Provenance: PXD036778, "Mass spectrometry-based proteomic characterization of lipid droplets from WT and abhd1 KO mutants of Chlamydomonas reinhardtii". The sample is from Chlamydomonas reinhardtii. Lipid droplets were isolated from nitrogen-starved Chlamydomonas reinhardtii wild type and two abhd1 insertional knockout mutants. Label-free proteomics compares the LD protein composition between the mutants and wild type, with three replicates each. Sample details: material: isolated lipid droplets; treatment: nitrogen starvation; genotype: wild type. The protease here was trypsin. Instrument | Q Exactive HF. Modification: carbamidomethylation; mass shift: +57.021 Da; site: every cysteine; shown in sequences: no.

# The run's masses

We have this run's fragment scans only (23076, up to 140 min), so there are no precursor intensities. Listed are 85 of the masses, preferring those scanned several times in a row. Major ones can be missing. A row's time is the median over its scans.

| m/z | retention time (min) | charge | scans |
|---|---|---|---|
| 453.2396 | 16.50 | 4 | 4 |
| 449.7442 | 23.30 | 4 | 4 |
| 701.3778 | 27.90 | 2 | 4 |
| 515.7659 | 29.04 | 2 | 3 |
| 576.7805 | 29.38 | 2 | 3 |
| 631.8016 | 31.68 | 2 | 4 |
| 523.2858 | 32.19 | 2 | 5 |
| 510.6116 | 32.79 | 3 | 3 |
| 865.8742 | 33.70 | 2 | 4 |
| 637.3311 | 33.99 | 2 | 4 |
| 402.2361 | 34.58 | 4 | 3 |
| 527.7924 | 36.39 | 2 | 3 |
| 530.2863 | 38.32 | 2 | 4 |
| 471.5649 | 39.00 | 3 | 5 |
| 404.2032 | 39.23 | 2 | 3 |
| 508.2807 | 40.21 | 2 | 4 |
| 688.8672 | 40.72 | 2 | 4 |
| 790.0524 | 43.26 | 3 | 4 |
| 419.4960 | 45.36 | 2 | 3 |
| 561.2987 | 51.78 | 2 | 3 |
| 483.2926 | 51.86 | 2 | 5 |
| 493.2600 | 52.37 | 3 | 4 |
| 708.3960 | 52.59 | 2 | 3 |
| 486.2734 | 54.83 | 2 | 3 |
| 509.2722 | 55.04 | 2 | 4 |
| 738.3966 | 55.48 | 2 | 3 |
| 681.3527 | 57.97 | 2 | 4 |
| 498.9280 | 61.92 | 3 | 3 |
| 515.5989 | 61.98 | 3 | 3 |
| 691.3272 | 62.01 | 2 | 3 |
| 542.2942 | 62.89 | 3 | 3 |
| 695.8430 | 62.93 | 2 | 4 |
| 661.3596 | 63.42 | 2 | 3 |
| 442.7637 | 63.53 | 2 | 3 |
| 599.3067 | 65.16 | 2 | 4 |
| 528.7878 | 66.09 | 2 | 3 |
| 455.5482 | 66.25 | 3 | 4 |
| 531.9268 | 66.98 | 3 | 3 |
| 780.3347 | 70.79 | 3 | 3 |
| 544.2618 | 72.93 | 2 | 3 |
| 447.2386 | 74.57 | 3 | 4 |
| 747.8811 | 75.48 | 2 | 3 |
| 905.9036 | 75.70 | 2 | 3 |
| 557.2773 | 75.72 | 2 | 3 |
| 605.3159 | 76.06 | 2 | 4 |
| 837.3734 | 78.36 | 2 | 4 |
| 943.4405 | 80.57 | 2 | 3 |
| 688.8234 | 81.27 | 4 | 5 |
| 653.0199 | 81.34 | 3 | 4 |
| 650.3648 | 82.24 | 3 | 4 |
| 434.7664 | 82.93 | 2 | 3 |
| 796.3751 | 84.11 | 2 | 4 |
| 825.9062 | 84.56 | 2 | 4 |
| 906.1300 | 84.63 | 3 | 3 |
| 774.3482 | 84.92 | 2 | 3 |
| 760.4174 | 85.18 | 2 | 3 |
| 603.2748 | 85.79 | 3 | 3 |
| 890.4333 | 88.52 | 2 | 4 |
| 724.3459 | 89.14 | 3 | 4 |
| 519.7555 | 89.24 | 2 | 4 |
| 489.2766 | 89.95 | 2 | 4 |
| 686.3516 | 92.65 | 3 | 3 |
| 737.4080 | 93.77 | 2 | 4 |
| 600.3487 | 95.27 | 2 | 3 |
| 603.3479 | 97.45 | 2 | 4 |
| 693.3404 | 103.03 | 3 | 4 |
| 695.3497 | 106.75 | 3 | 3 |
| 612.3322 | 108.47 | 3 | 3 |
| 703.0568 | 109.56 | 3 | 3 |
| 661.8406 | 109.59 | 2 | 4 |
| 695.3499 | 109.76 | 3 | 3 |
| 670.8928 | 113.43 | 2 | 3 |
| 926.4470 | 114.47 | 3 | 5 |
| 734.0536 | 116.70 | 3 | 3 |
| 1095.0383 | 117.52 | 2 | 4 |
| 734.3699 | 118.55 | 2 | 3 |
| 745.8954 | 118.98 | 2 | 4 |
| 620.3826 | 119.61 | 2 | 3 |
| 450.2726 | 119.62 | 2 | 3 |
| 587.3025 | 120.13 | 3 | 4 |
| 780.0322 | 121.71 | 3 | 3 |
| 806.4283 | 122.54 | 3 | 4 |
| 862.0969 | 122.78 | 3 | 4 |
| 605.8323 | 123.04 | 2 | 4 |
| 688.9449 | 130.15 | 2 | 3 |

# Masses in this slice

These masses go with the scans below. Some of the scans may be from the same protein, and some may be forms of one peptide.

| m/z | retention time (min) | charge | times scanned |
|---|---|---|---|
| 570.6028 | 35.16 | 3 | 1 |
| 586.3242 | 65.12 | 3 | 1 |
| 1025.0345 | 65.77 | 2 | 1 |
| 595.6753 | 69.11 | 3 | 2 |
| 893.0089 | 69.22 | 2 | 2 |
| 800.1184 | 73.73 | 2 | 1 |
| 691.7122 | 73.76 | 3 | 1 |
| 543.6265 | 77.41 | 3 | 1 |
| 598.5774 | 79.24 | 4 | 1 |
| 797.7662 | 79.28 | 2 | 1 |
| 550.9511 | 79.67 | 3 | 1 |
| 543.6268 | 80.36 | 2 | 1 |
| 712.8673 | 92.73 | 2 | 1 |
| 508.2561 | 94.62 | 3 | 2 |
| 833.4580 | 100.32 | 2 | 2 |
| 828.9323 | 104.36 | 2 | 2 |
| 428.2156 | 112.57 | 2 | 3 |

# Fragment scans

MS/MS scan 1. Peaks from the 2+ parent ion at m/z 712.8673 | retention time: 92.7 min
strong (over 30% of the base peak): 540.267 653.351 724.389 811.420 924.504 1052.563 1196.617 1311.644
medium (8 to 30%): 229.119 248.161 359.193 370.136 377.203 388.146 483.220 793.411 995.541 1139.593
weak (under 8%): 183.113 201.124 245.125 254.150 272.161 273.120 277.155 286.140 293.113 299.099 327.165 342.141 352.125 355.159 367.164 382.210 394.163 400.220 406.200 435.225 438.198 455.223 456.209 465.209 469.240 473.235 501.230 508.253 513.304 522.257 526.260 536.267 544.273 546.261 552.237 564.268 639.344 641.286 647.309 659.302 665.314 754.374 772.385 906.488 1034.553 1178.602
Ranking:
#1 LDGSGALSALYETK	99%
Annotation: a2 at 201.124 | b2 at 229.119 | y2 at 248.161 | int ALS-H2O at 254.150 | int ALS at 272.161 | int GSGA at 273.120 | int LY at 277.155 | b3 at 286.140 | int YE at 293.113 | b4-H2O at 355.159 | y3-H2O at 359.193 | y3 at 377.203 | int YET at 394.163 | int LYE at 406.200 | int SALY at 435.225 | a6 at 473.235 | b6-H2O at 483.220 | b6 at 501.230 | y4-H2O at 522.257 | y4 at 540.267 | y5 at 653.351 | y6 at 724.389 | b9-H2O at 754.374 | b9 at 772.385 | y7-H2O at 793.411 | y7 at 811.420 | y8-H2O at 906.488 | y8 at 924.504 | y9 at 995.541 | y10-H2O at 1034.553 | y10 at 1052.563 | y11 at 1139.593 | y12-H2O at 1178.602 | y12 at 1196.617 | y13 at 1311.644

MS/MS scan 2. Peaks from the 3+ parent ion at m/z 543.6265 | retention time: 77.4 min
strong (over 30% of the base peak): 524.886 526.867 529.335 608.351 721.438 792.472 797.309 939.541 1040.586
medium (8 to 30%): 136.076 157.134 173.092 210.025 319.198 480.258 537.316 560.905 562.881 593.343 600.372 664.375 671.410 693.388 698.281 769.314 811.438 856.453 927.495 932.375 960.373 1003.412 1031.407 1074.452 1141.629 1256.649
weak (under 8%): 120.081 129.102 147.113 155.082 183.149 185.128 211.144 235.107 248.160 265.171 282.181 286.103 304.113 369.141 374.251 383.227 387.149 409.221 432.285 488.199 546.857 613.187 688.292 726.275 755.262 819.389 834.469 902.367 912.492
Ranking:
#1 LATSDTTFALAYARK	99%
Annotation: imm. F at 120.081 | y1-H2O at 129.102 | imm. Y at 136.076 | y1 at 147.113 | int AT-H2O at 155.082 | a2 at 157.134 | int AT at 173.092 | b2 at 185.128 | int AY at 235.107 | int TSD-H2O at 286.103 | int TSD at 304.113 | y3 at 374.251 | y4 at 537.316 | y5 at 608.351 | y6 at 721.438 | y7 at 792.472 | b8-H2O at 819.389 | y8 at 939.541 | y9 at 1040.586 | y10 at 1141.629

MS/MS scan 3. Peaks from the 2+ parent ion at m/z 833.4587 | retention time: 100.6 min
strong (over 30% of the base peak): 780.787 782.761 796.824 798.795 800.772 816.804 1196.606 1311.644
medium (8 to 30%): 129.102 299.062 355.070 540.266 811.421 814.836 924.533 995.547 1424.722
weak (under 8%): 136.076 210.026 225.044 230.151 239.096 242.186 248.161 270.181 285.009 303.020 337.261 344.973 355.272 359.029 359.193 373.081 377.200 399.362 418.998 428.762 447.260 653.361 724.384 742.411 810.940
Against scan 1, this peptide measures about 241.18 Da heavier. Shared peaks include that scan's y3, y4, y5, y6, y7, y9, y12 and y13. Moved by the same mass: scan 1's b6 to 742.411 (b8 here).
Ranking:
#1 LKLDGSGALSALYETK	99%
Annotation: y1-H2O at 129.102 | imm. Y at 136.076 | y2-H2O at 230.151 | b2 at 242.186 | y2 at 248.161 | b3-H2O at 337.261 | b3 at 355.272 | y3-H2O at 359.193 | y3 at 377.200 | y4 at 540.266 | y5 at 653.361 | y6 at 724.384 | b8 at 742.411 | y7 at 811.421 | y9 at 995.547 | y12 at 1196.606 | y13 at 1311.644 | y14 at 1424.722

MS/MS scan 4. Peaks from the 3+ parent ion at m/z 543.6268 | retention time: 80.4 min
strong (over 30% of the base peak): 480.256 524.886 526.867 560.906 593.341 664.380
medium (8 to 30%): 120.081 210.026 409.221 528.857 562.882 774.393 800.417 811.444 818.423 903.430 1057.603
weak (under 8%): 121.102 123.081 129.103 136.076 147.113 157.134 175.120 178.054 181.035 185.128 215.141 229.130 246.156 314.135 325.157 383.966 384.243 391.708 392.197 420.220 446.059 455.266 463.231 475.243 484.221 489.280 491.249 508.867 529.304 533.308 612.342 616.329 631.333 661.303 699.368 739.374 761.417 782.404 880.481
Ranking:
#1 KLATSDTTFALAYAR	99%
Annotation: imm. F at 120.081 | imm. Y at 136.076 | y1 at 175.120 | y2-NH3 at 229.130 | y2 at 246.156 | y3-NH3 at 392.197 | y3 at 409.221 | y4-NH3 at 463.231 | y4 at 480.256 | y5 at 593.341 | b6 at 616.329 | y6 at 664.380 | b7-H2O at 699.368 | b8-H2O at 800.417 | y7 at 811.444 | b8 at 818.423

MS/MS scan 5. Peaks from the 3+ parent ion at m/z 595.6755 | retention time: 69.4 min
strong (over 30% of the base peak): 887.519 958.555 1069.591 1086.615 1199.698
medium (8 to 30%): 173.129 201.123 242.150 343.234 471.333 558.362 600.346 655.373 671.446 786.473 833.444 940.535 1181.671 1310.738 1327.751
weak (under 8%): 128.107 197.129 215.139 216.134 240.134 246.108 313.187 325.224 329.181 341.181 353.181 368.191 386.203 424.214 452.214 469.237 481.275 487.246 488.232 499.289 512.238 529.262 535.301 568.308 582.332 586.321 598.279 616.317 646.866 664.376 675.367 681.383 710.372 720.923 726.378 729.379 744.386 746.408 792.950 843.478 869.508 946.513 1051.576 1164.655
Ranking:
#1 VTGSLQLQATDLSKPVK	99%
Annotation: a2 at 173.129 | int PV at 197.129 | b2 at 201.123 | int SK at 216.134 | b3-H2O at 240.134 | int LQ at 242.150 | int TGS at 246.108 | int LQA at 313.187 | y3-H2O at 325.224 | int SLQ at 329.181 | y3 at 343.234 | int GSLQ at 386.203 | y4 at 471.333 | y10-NH3++ at 535.301 | y5 at 558.362 | b6-H2O at 568.308 | b6 at 586.321 | y11++ at 600.346 | y12-H2O++ at 655.373 | y12++ at 664.376 | y6 at 671.446 | y13++ at 720.923 | y7 at 786.473 | y15++ at 792.950 | y16++ at 843.478 | y8-H2O at 869.508 | y8 at 887.519 | y9-H2O at 940.535 | y9 at 958.555 | y10-NH3 at 1069.591 | y10 at 1086.615 | y11 at 1199.698 | y12-NH3 at 1310.738 | y12 at 1327.751

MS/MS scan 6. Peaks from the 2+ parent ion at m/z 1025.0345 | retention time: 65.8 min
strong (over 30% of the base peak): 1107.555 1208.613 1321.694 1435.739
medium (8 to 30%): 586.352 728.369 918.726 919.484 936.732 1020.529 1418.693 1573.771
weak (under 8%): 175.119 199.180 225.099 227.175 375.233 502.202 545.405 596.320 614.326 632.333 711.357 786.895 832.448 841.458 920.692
Ranking:
#1 LIYSHNLTSTSTVGAEVTR	99%
Annotation: y1 at 175.119 | a2 at 199.180 | int SH at 225.099 | b2 at 227.175 | y3 at 375.233 | int YSHN at 502.202 | b5-H2O at 596.320 | b5 at 614.326 | y6 at 632.333 | b6-NH3 at 711.357 | b6 at 728.369 | y15++ at 786.895 | y8 at 832.448 | b7 at 841.458 | y9 at 919.484 | y10 at 1020.529 | y11 at 1107.555 | y12 at 1208.613 | y13 at 1321.694 | y14-NH3 at 1418.693 | y14 at 1435.739

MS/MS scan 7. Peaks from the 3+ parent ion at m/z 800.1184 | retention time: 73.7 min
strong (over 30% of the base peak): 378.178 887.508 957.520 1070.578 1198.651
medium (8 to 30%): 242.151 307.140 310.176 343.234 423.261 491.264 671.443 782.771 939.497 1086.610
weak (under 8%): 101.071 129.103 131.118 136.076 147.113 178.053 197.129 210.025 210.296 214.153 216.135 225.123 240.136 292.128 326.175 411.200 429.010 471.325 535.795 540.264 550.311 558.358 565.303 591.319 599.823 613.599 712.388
Ranking:
#1 LQGGEKVTGSLQLQATDLSKPVK picked at isotope +1	99%
Annotation: imm. Q at 101.071 | y1-H2O at 129.103 | y1 at 147.113 | int PV at 197.129 | a2 at 214.153 | int SK at 216.135 | b2-NH3 at 225.123 | b2 at 242.151 | y3 at 343.234 | y4 at 471.325 | b11++ at 535.795 | y5 at 558.358 | b12-NH3++ at 591.319 | b12++ at 599.823 | y6 at 671.443 | b7 at 712.388 | y8 at 887.508 | b10-H2O at 939.497 | b11 at 1070.578 | y10 at 1086.610 | b12 at 1198.651

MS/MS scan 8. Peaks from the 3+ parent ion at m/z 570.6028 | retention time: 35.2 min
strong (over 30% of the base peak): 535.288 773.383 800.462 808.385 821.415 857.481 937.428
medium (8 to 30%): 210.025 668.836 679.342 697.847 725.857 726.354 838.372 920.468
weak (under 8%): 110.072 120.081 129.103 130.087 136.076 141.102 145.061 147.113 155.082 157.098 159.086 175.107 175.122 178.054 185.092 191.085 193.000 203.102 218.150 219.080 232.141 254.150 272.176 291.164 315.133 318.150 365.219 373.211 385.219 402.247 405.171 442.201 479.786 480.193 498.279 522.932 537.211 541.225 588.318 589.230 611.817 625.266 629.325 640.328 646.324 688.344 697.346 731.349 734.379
Ranking:
#1 DGSGGGGGGGGHGPSTLGLGR	99%
Annotation: imm. H at 110.072 | a2 at 145.061 | y1 at 175.122 | y2 at 232.141 | y4-NH3 at 385.219 | y4 at 402.247 | b16-H2O++ at 589.230 | y14++ at 611.817 | y15++ at 640.328 | y16++ at 668.836 | y17-H2O++ at 688.344 | y17++ at 697.346 | y18++ at 725.857 | y18++ isotope at 726.354 | y8 at 800.462 | y9 at 857.481

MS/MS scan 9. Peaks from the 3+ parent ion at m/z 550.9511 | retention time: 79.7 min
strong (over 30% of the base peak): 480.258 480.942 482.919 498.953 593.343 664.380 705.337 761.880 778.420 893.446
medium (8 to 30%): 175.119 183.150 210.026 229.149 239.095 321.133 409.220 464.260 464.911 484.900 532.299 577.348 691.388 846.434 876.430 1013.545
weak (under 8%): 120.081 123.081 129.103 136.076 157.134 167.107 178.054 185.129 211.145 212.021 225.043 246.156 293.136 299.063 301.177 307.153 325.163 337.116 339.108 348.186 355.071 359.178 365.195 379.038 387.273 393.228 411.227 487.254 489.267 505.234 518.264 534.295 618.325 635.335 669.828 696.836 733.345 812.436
Relative to scan 4, the neutral mass is about 21.97 Da heavier. The peaks in common include that scan's y1, y2, y3, y4, y5 and y6.
Ranking:
#1 KLATSDTTFALAYAR, carrying a sodium ion in place of a proton (+21.982 Da) at an undetermined site	90%
Annotation: imm. F at 120.081 | imm. Y at 136.076 | y1 at 175.119 | y2 at 246.156 | y3 at 409.220 | y4 at 480.258 | y5 at 593.343 | y6 at 664.380 | y13++ at 705.337 | y14++ at 761.880 | y9 at 1013.545

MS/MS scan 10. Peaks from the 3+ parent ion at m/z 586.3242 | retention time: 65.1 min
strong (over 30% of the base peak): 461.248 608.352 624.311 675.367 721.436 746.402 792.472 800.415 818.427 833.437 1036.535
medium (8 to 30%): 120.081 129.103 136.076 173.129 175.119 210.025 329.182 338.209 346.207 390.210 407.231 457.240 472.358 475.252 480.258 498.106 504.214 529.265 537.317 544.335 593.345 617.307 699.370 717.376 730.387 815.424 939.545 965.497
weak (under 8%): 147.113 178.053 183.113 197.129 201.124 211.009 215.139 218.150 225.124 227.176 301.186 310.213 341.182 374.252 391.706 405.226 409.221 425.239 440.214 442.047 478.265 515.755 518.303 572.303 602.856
Relative to scan 4, the neutral mass is about 128.09 Da heavier. The peaks in common include scan 4's b8. Shifted by that mass: that scan's y2 to 374.252 (y3 here), y3 to 537.317 (y4 here), y4 to 608.352 (y5 here), y5 to 721.436 (y6 here), y6 to 792.472 (y7 here).
Ranking:
#1 KLATSDTTFALAYARK	98%
Annotation: imm. F at 120.081 | y1-H2O at 129.103 | imm. Y at 136.076 | y1 at 147.113 | y3 at 374.252 | y4 at 537.317 | y5 at 608.352 | b7-H2O at 699.370 | b7 at 717.376 | y6 at 721.436 | y7 at 792.472 | b8-H2O at 800.415 | b8 at 818.427 | y8 at 939.545 | b9 at 965.497 | b10 at 1036.535

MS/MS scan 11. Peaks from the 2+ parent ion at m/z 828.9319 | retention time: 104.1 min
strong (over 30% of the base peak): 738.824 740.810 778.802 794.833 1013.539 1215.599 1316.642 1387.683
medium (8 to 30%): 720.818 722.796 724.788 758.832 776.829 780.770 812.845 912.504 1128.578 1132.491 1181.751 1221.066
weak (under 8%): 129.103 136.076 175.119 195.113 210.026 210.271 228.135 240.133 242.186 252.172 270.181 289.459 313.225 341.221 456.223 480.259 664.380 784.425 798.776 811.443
Against scan 4, this peptide measures about 27.99 Da heavier. Recurring here: that scan's y1, y4, y6 and y7.
Ranking:
#1 K[Formyl]LATSDTTFALAYAR	70%
#2 [Formyl]-KLATSDTTFALAYAR	15%
Annotation for the first candidate: a1 at 129.103 | imm. Y at 136.076 | y1 at 175.119 | a2 at 242.186 | b2-H2O at 252.172 | b2 at 270.181 | a3 at 313.225 | b3 at 341.221 | y4 at 480.259 | y6 at 664.380 | y7 at 811.443 | y8 at 912.504 | y9 at 1013.539 | y10 at 1128.578 | y11 at 1215.599 | y12 at 1316.642 | y13 at 1387.683

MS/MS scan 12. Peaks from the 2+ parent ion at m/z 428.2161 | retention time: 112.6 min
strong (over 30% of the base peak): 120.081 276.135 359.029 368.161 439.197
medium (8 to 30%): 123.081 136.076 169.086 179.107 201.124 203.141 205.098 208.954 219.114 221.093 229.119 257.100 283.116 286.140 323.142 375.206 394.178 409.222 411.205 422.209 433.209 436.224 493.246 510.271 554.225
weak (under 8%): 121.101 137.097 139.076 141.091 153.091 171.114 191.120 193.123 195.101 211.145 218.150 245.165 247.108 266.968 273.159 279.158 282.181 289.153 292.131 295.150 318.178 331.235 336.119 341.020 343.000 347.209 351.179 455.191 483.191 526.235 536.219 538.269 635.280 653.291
Ranking:
#1 YGFAVDLA	95%
Annotation: imm. F at 120.081 | imm. Y at 136.076 | y2 at 203.141 | b2 at 221.093 | int GFA at 276.135 | int AVD at 286.140 | b3 at 368.161 | int GFAV at 375.206 | a4 at 411.205 | int FAVD at 433.209 | b4 at 439.197 | a5 at 510.271 | b5 at 538.269 | b6-H2O at 635.280 | b6 at 653.291

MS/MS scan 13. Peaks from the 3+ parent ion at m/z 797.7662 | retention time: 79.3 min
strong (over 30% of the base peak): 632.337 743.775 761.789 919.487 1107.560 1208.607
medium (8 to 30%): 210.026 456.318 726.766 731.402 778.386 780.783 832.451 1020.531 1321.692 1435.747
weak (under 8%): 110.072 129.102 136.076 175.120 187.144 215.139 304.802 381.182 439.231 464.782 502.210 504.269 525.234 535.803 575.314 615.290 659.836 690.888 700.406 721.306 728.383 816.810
Compared with scan 6, this peptide measures about 342.22 Da heavier. Shared peaks include scan 6's y6, y8, y9, y10, y11, y12, y13 and y14.
Ranking:
#1 TLKLIYSHNLTSTSTVGAEVTR	99%
Annotation: imm. H at 110.072 | imm. Y at 136.076 | y1 at 175.120 | a2 at 187.144 | b2 at 215.139 | b4 at 456.318 | b9++ at 535.803 | y5 at 575.314 | y6 at 632.337 | y7 at 731.402 | y15-NH3++ at 778.386 | y8 at 832.451 | y9 at 919.487 | y10 at 1020.531 | y11 at 1107.560 | y12 at 1208.607 | y13 at 1321.692 | y14 at 1435.747

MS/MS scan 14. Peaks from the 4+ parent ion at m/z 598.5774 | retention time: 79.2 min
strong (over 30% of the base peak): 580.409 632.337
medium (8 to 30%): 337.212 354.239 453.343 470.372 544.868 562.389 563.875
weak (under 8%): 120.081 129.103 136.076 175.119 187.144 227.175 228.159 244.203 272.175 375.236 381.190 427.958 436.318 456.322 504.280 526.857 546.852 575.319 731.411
The same neutral mass as scan 13, at another charge and at about the same time. The peaks in common include that scan's b4, y1, y5, y6 and y7.
Ranking:
#1 TLKLIYSHNLTSTSTVGAEVTR	90%
Annotation: imm. Y at 136.076 | y1 at 175.119 | a2 at 187.144 | y3 at 375.236 | b4 at 456.322 | y4 at 504.280 | y5 at 575.319 | y6 at 632.337 | y7 at 731.411

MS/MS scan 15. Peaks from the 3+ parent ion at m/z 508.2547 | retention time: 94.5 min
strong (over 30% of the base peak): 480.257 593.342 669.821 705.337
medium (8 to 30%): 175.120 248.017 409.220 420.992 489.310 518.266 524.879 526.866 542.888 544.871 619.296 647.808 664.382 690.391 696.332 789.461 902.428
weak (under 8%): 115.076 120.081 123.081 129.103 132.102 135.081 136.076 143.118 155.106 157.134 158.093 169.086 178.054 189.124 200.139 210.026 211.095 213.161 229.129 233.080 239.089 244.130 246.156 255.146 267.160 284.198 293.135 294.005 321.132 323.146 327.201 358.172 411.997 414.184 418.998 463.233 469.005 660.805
Against scan 9, this peptide measures about 128.09 Da lighter. Recurring here: scan 9's y1, y2, y3, y4, y5, y6 and y13++.
Ranking:
#1 LATSDTTFALAYAR with a sodium ion in place of a proton (+21.982 Da); the site is not settled	90%
Annotation: imm. F at 120.081 | imm. Y at 136.076 | a2 at 157.134 | y1-NH3 at 158.093 | y1 at 175.120 | y2-NH3 at 229.129 | y2 at 246.156 | y3 at 409.220 | y4-NH3 at 463.233 | y4 at 480.257 | y5 at 593.342 | y11++ at 619.296 | y6 at 664.382 | y12++ at 669.821 | y13-H2O++ at 696.332 | y13++ at 705.337

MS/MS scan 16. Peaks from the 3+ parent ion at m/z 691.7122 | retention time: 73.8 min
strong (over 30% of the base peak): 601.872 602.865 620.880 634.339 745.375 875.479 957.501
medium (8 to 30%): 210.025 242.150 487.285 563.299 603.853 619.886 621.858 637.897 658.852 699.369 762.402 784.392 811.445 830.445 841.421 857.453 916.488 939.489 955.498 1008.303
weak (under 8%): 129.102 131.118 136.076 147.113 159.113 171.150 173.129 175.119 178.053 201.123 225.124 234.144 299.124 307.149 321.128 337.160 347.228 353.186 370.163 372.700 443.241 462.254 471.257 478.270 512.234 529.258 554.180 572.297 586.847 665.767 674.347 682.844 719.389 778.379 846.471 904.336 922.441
Ranking:
#1 LQGGEKVTGSLQLQATDLSK	99%
Annotation: y1-H2O at 129.102 | y1 at 147.113 | b2-NH3 at 225.124 | y2 at 234.144 | b2 at 242.150 | y3 at 347.228 | y7-H2O++ at 372.700 | y4 at 462.254 | y5 at 563.299 | y6 at 634.339 | y7-NH3 at 745.375 | y7 at 762.402 | y8 at 875.479 | y18++ at 916.488 | b10-H2O at 939.489 | b19-NH3++ at 955.498 | b10 at 957.501

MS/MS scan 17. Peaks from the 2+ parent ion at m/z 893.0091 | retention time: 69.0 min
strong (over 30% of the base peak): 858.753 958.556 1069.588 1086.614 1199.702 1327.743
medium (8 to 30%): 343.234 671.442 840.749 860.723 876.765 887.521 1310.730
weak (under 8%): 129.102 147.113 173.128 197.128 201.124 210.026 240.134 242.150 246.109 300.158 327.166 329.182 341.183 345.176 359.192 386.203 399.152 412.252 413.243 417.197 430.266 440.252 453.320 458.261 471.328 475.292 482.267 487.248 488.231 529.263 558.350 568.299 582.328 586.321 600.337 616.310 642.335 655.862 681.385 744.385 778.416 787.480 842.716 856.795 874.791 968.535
The same neutral mass as scan 5, at another charge and at about the same time. Recurring here: that scan's y3, y4, y6, y8, y9, y10, y11 and y12.
Ranking:
#1 VTGSLQLQATDLSKPVK	99%
Annotation: y1-H2O at 129.102 | y1 at 147.113 | a2 at 173.128 | int PV at 197.128 | b2 at 201.124 | b3-H2O at 240.134 | int LQ at 242.150 | int TGS at 246.109 | b4-H2O at 327.166 | int SLQ at 329.182 | y3 at 343.234 | b4 at 345.176 | int TGSL at 359.192 | int GSLQ at 386.203 | int SKPV at 412.252 | int TDLS at 417.197 | a5 at 430.266 | b5-H2O at 440.252 | y4-H2O at 453.320 | b5 at 458.261 | y4 at 471.328 | b6 at 586.321 | y12-NH3++ at 655.862 | y6 at 671.442 | b7-H2O at 681.385 | y8 at 887.521 | y9 at 958.556 | y10-NH3 at 1069.588 | y10 at 1086.614 | y11 at 1199.702 | y12-NH3 at 1310.730 | y12 at 1327.743

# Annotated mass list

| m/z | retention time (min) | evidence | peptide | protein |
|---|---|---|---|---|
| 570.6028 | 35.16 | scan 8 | DGSGGGGGGGGHGPSTLGLGR | Uncharacterized protein (A0A2K3DJI2) |
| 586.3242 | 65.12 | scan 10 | KLATSDTTFALAYARK | Uncharacterized protein (A8I528) |
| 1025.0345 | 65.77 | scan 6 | LIYSHNLTSTSTVGAEVTR | Uncharacterized protein (A8I528) |
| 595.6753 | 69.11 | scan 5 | VTGSLQLQATDLSKPVK | Uncharacterized protein (A8I528) |
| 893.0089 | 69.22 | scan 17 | VTGSLQLQATDLSKPVK | Uncharacterized protein (A8I528) |
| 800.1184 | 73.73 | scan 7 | LQGGEKVTGSLQLQATDLSKPVK picked at isotope +1 | Uncharacterized protein (A8I528) |
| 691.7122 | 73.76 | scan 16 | LQGGEKVTGSLQLQATDLSK | Uncharacterized protein (A8I528) |
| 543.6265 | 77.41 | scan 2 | LATSDTTFALAYARK | Uncharacterized protein (A8I528) |
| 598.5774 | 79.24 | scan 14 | TLKLIYSHNLTSTSTVGAEVTR | Uncharacterized protein (A8I528) |
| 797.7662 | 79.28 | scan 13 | TLKLIYSHNLTSTSTVGAEVTR | Uncharacterized protein (A8I528) |
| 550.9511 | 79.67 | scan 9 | KLATSDTTFALAYAR and a sodium ion in place of a proton (+21.982 Da), position not fixed by the fragments | Uncharacterized protein (A8I528) |
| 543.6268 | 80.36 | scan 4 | KLATSDTTFALAYAR | Uncharacterized protein (A8I528) |
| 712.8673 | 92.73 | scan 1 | LDGSGALSALYETK | Uncharacterized protein (A8I528) |
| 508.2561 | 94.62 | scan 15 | LATSDTTFALAYAR plus a sodium ion in place of a proton (+21.982 Da), site not determined | Uncharacterized protein (A8I528) |
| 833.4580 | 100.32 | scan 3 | LKLDGSGALSALYETK | Uncharacterized protein (A8I528) |
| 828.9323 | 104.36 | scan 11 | K[Formyl]LATSDTTFALAYAR (site uncertain) | Uncharacterized protein (A8I528) |
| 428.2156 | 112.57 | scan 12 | YGFAVDLA | Uncharacterized protein (A8I528) |

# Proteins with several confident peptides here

- Scans 1, 2, 3, 4, 5, 6, 7, 9, 10, 11, 12, 13, 14, 15, 16 and 17: 12 peptides of Uncharacterized protein (CHLRE_05g241950v5, A8I528). These scans cover residues 184-221 and 230-276 of its 276 residues.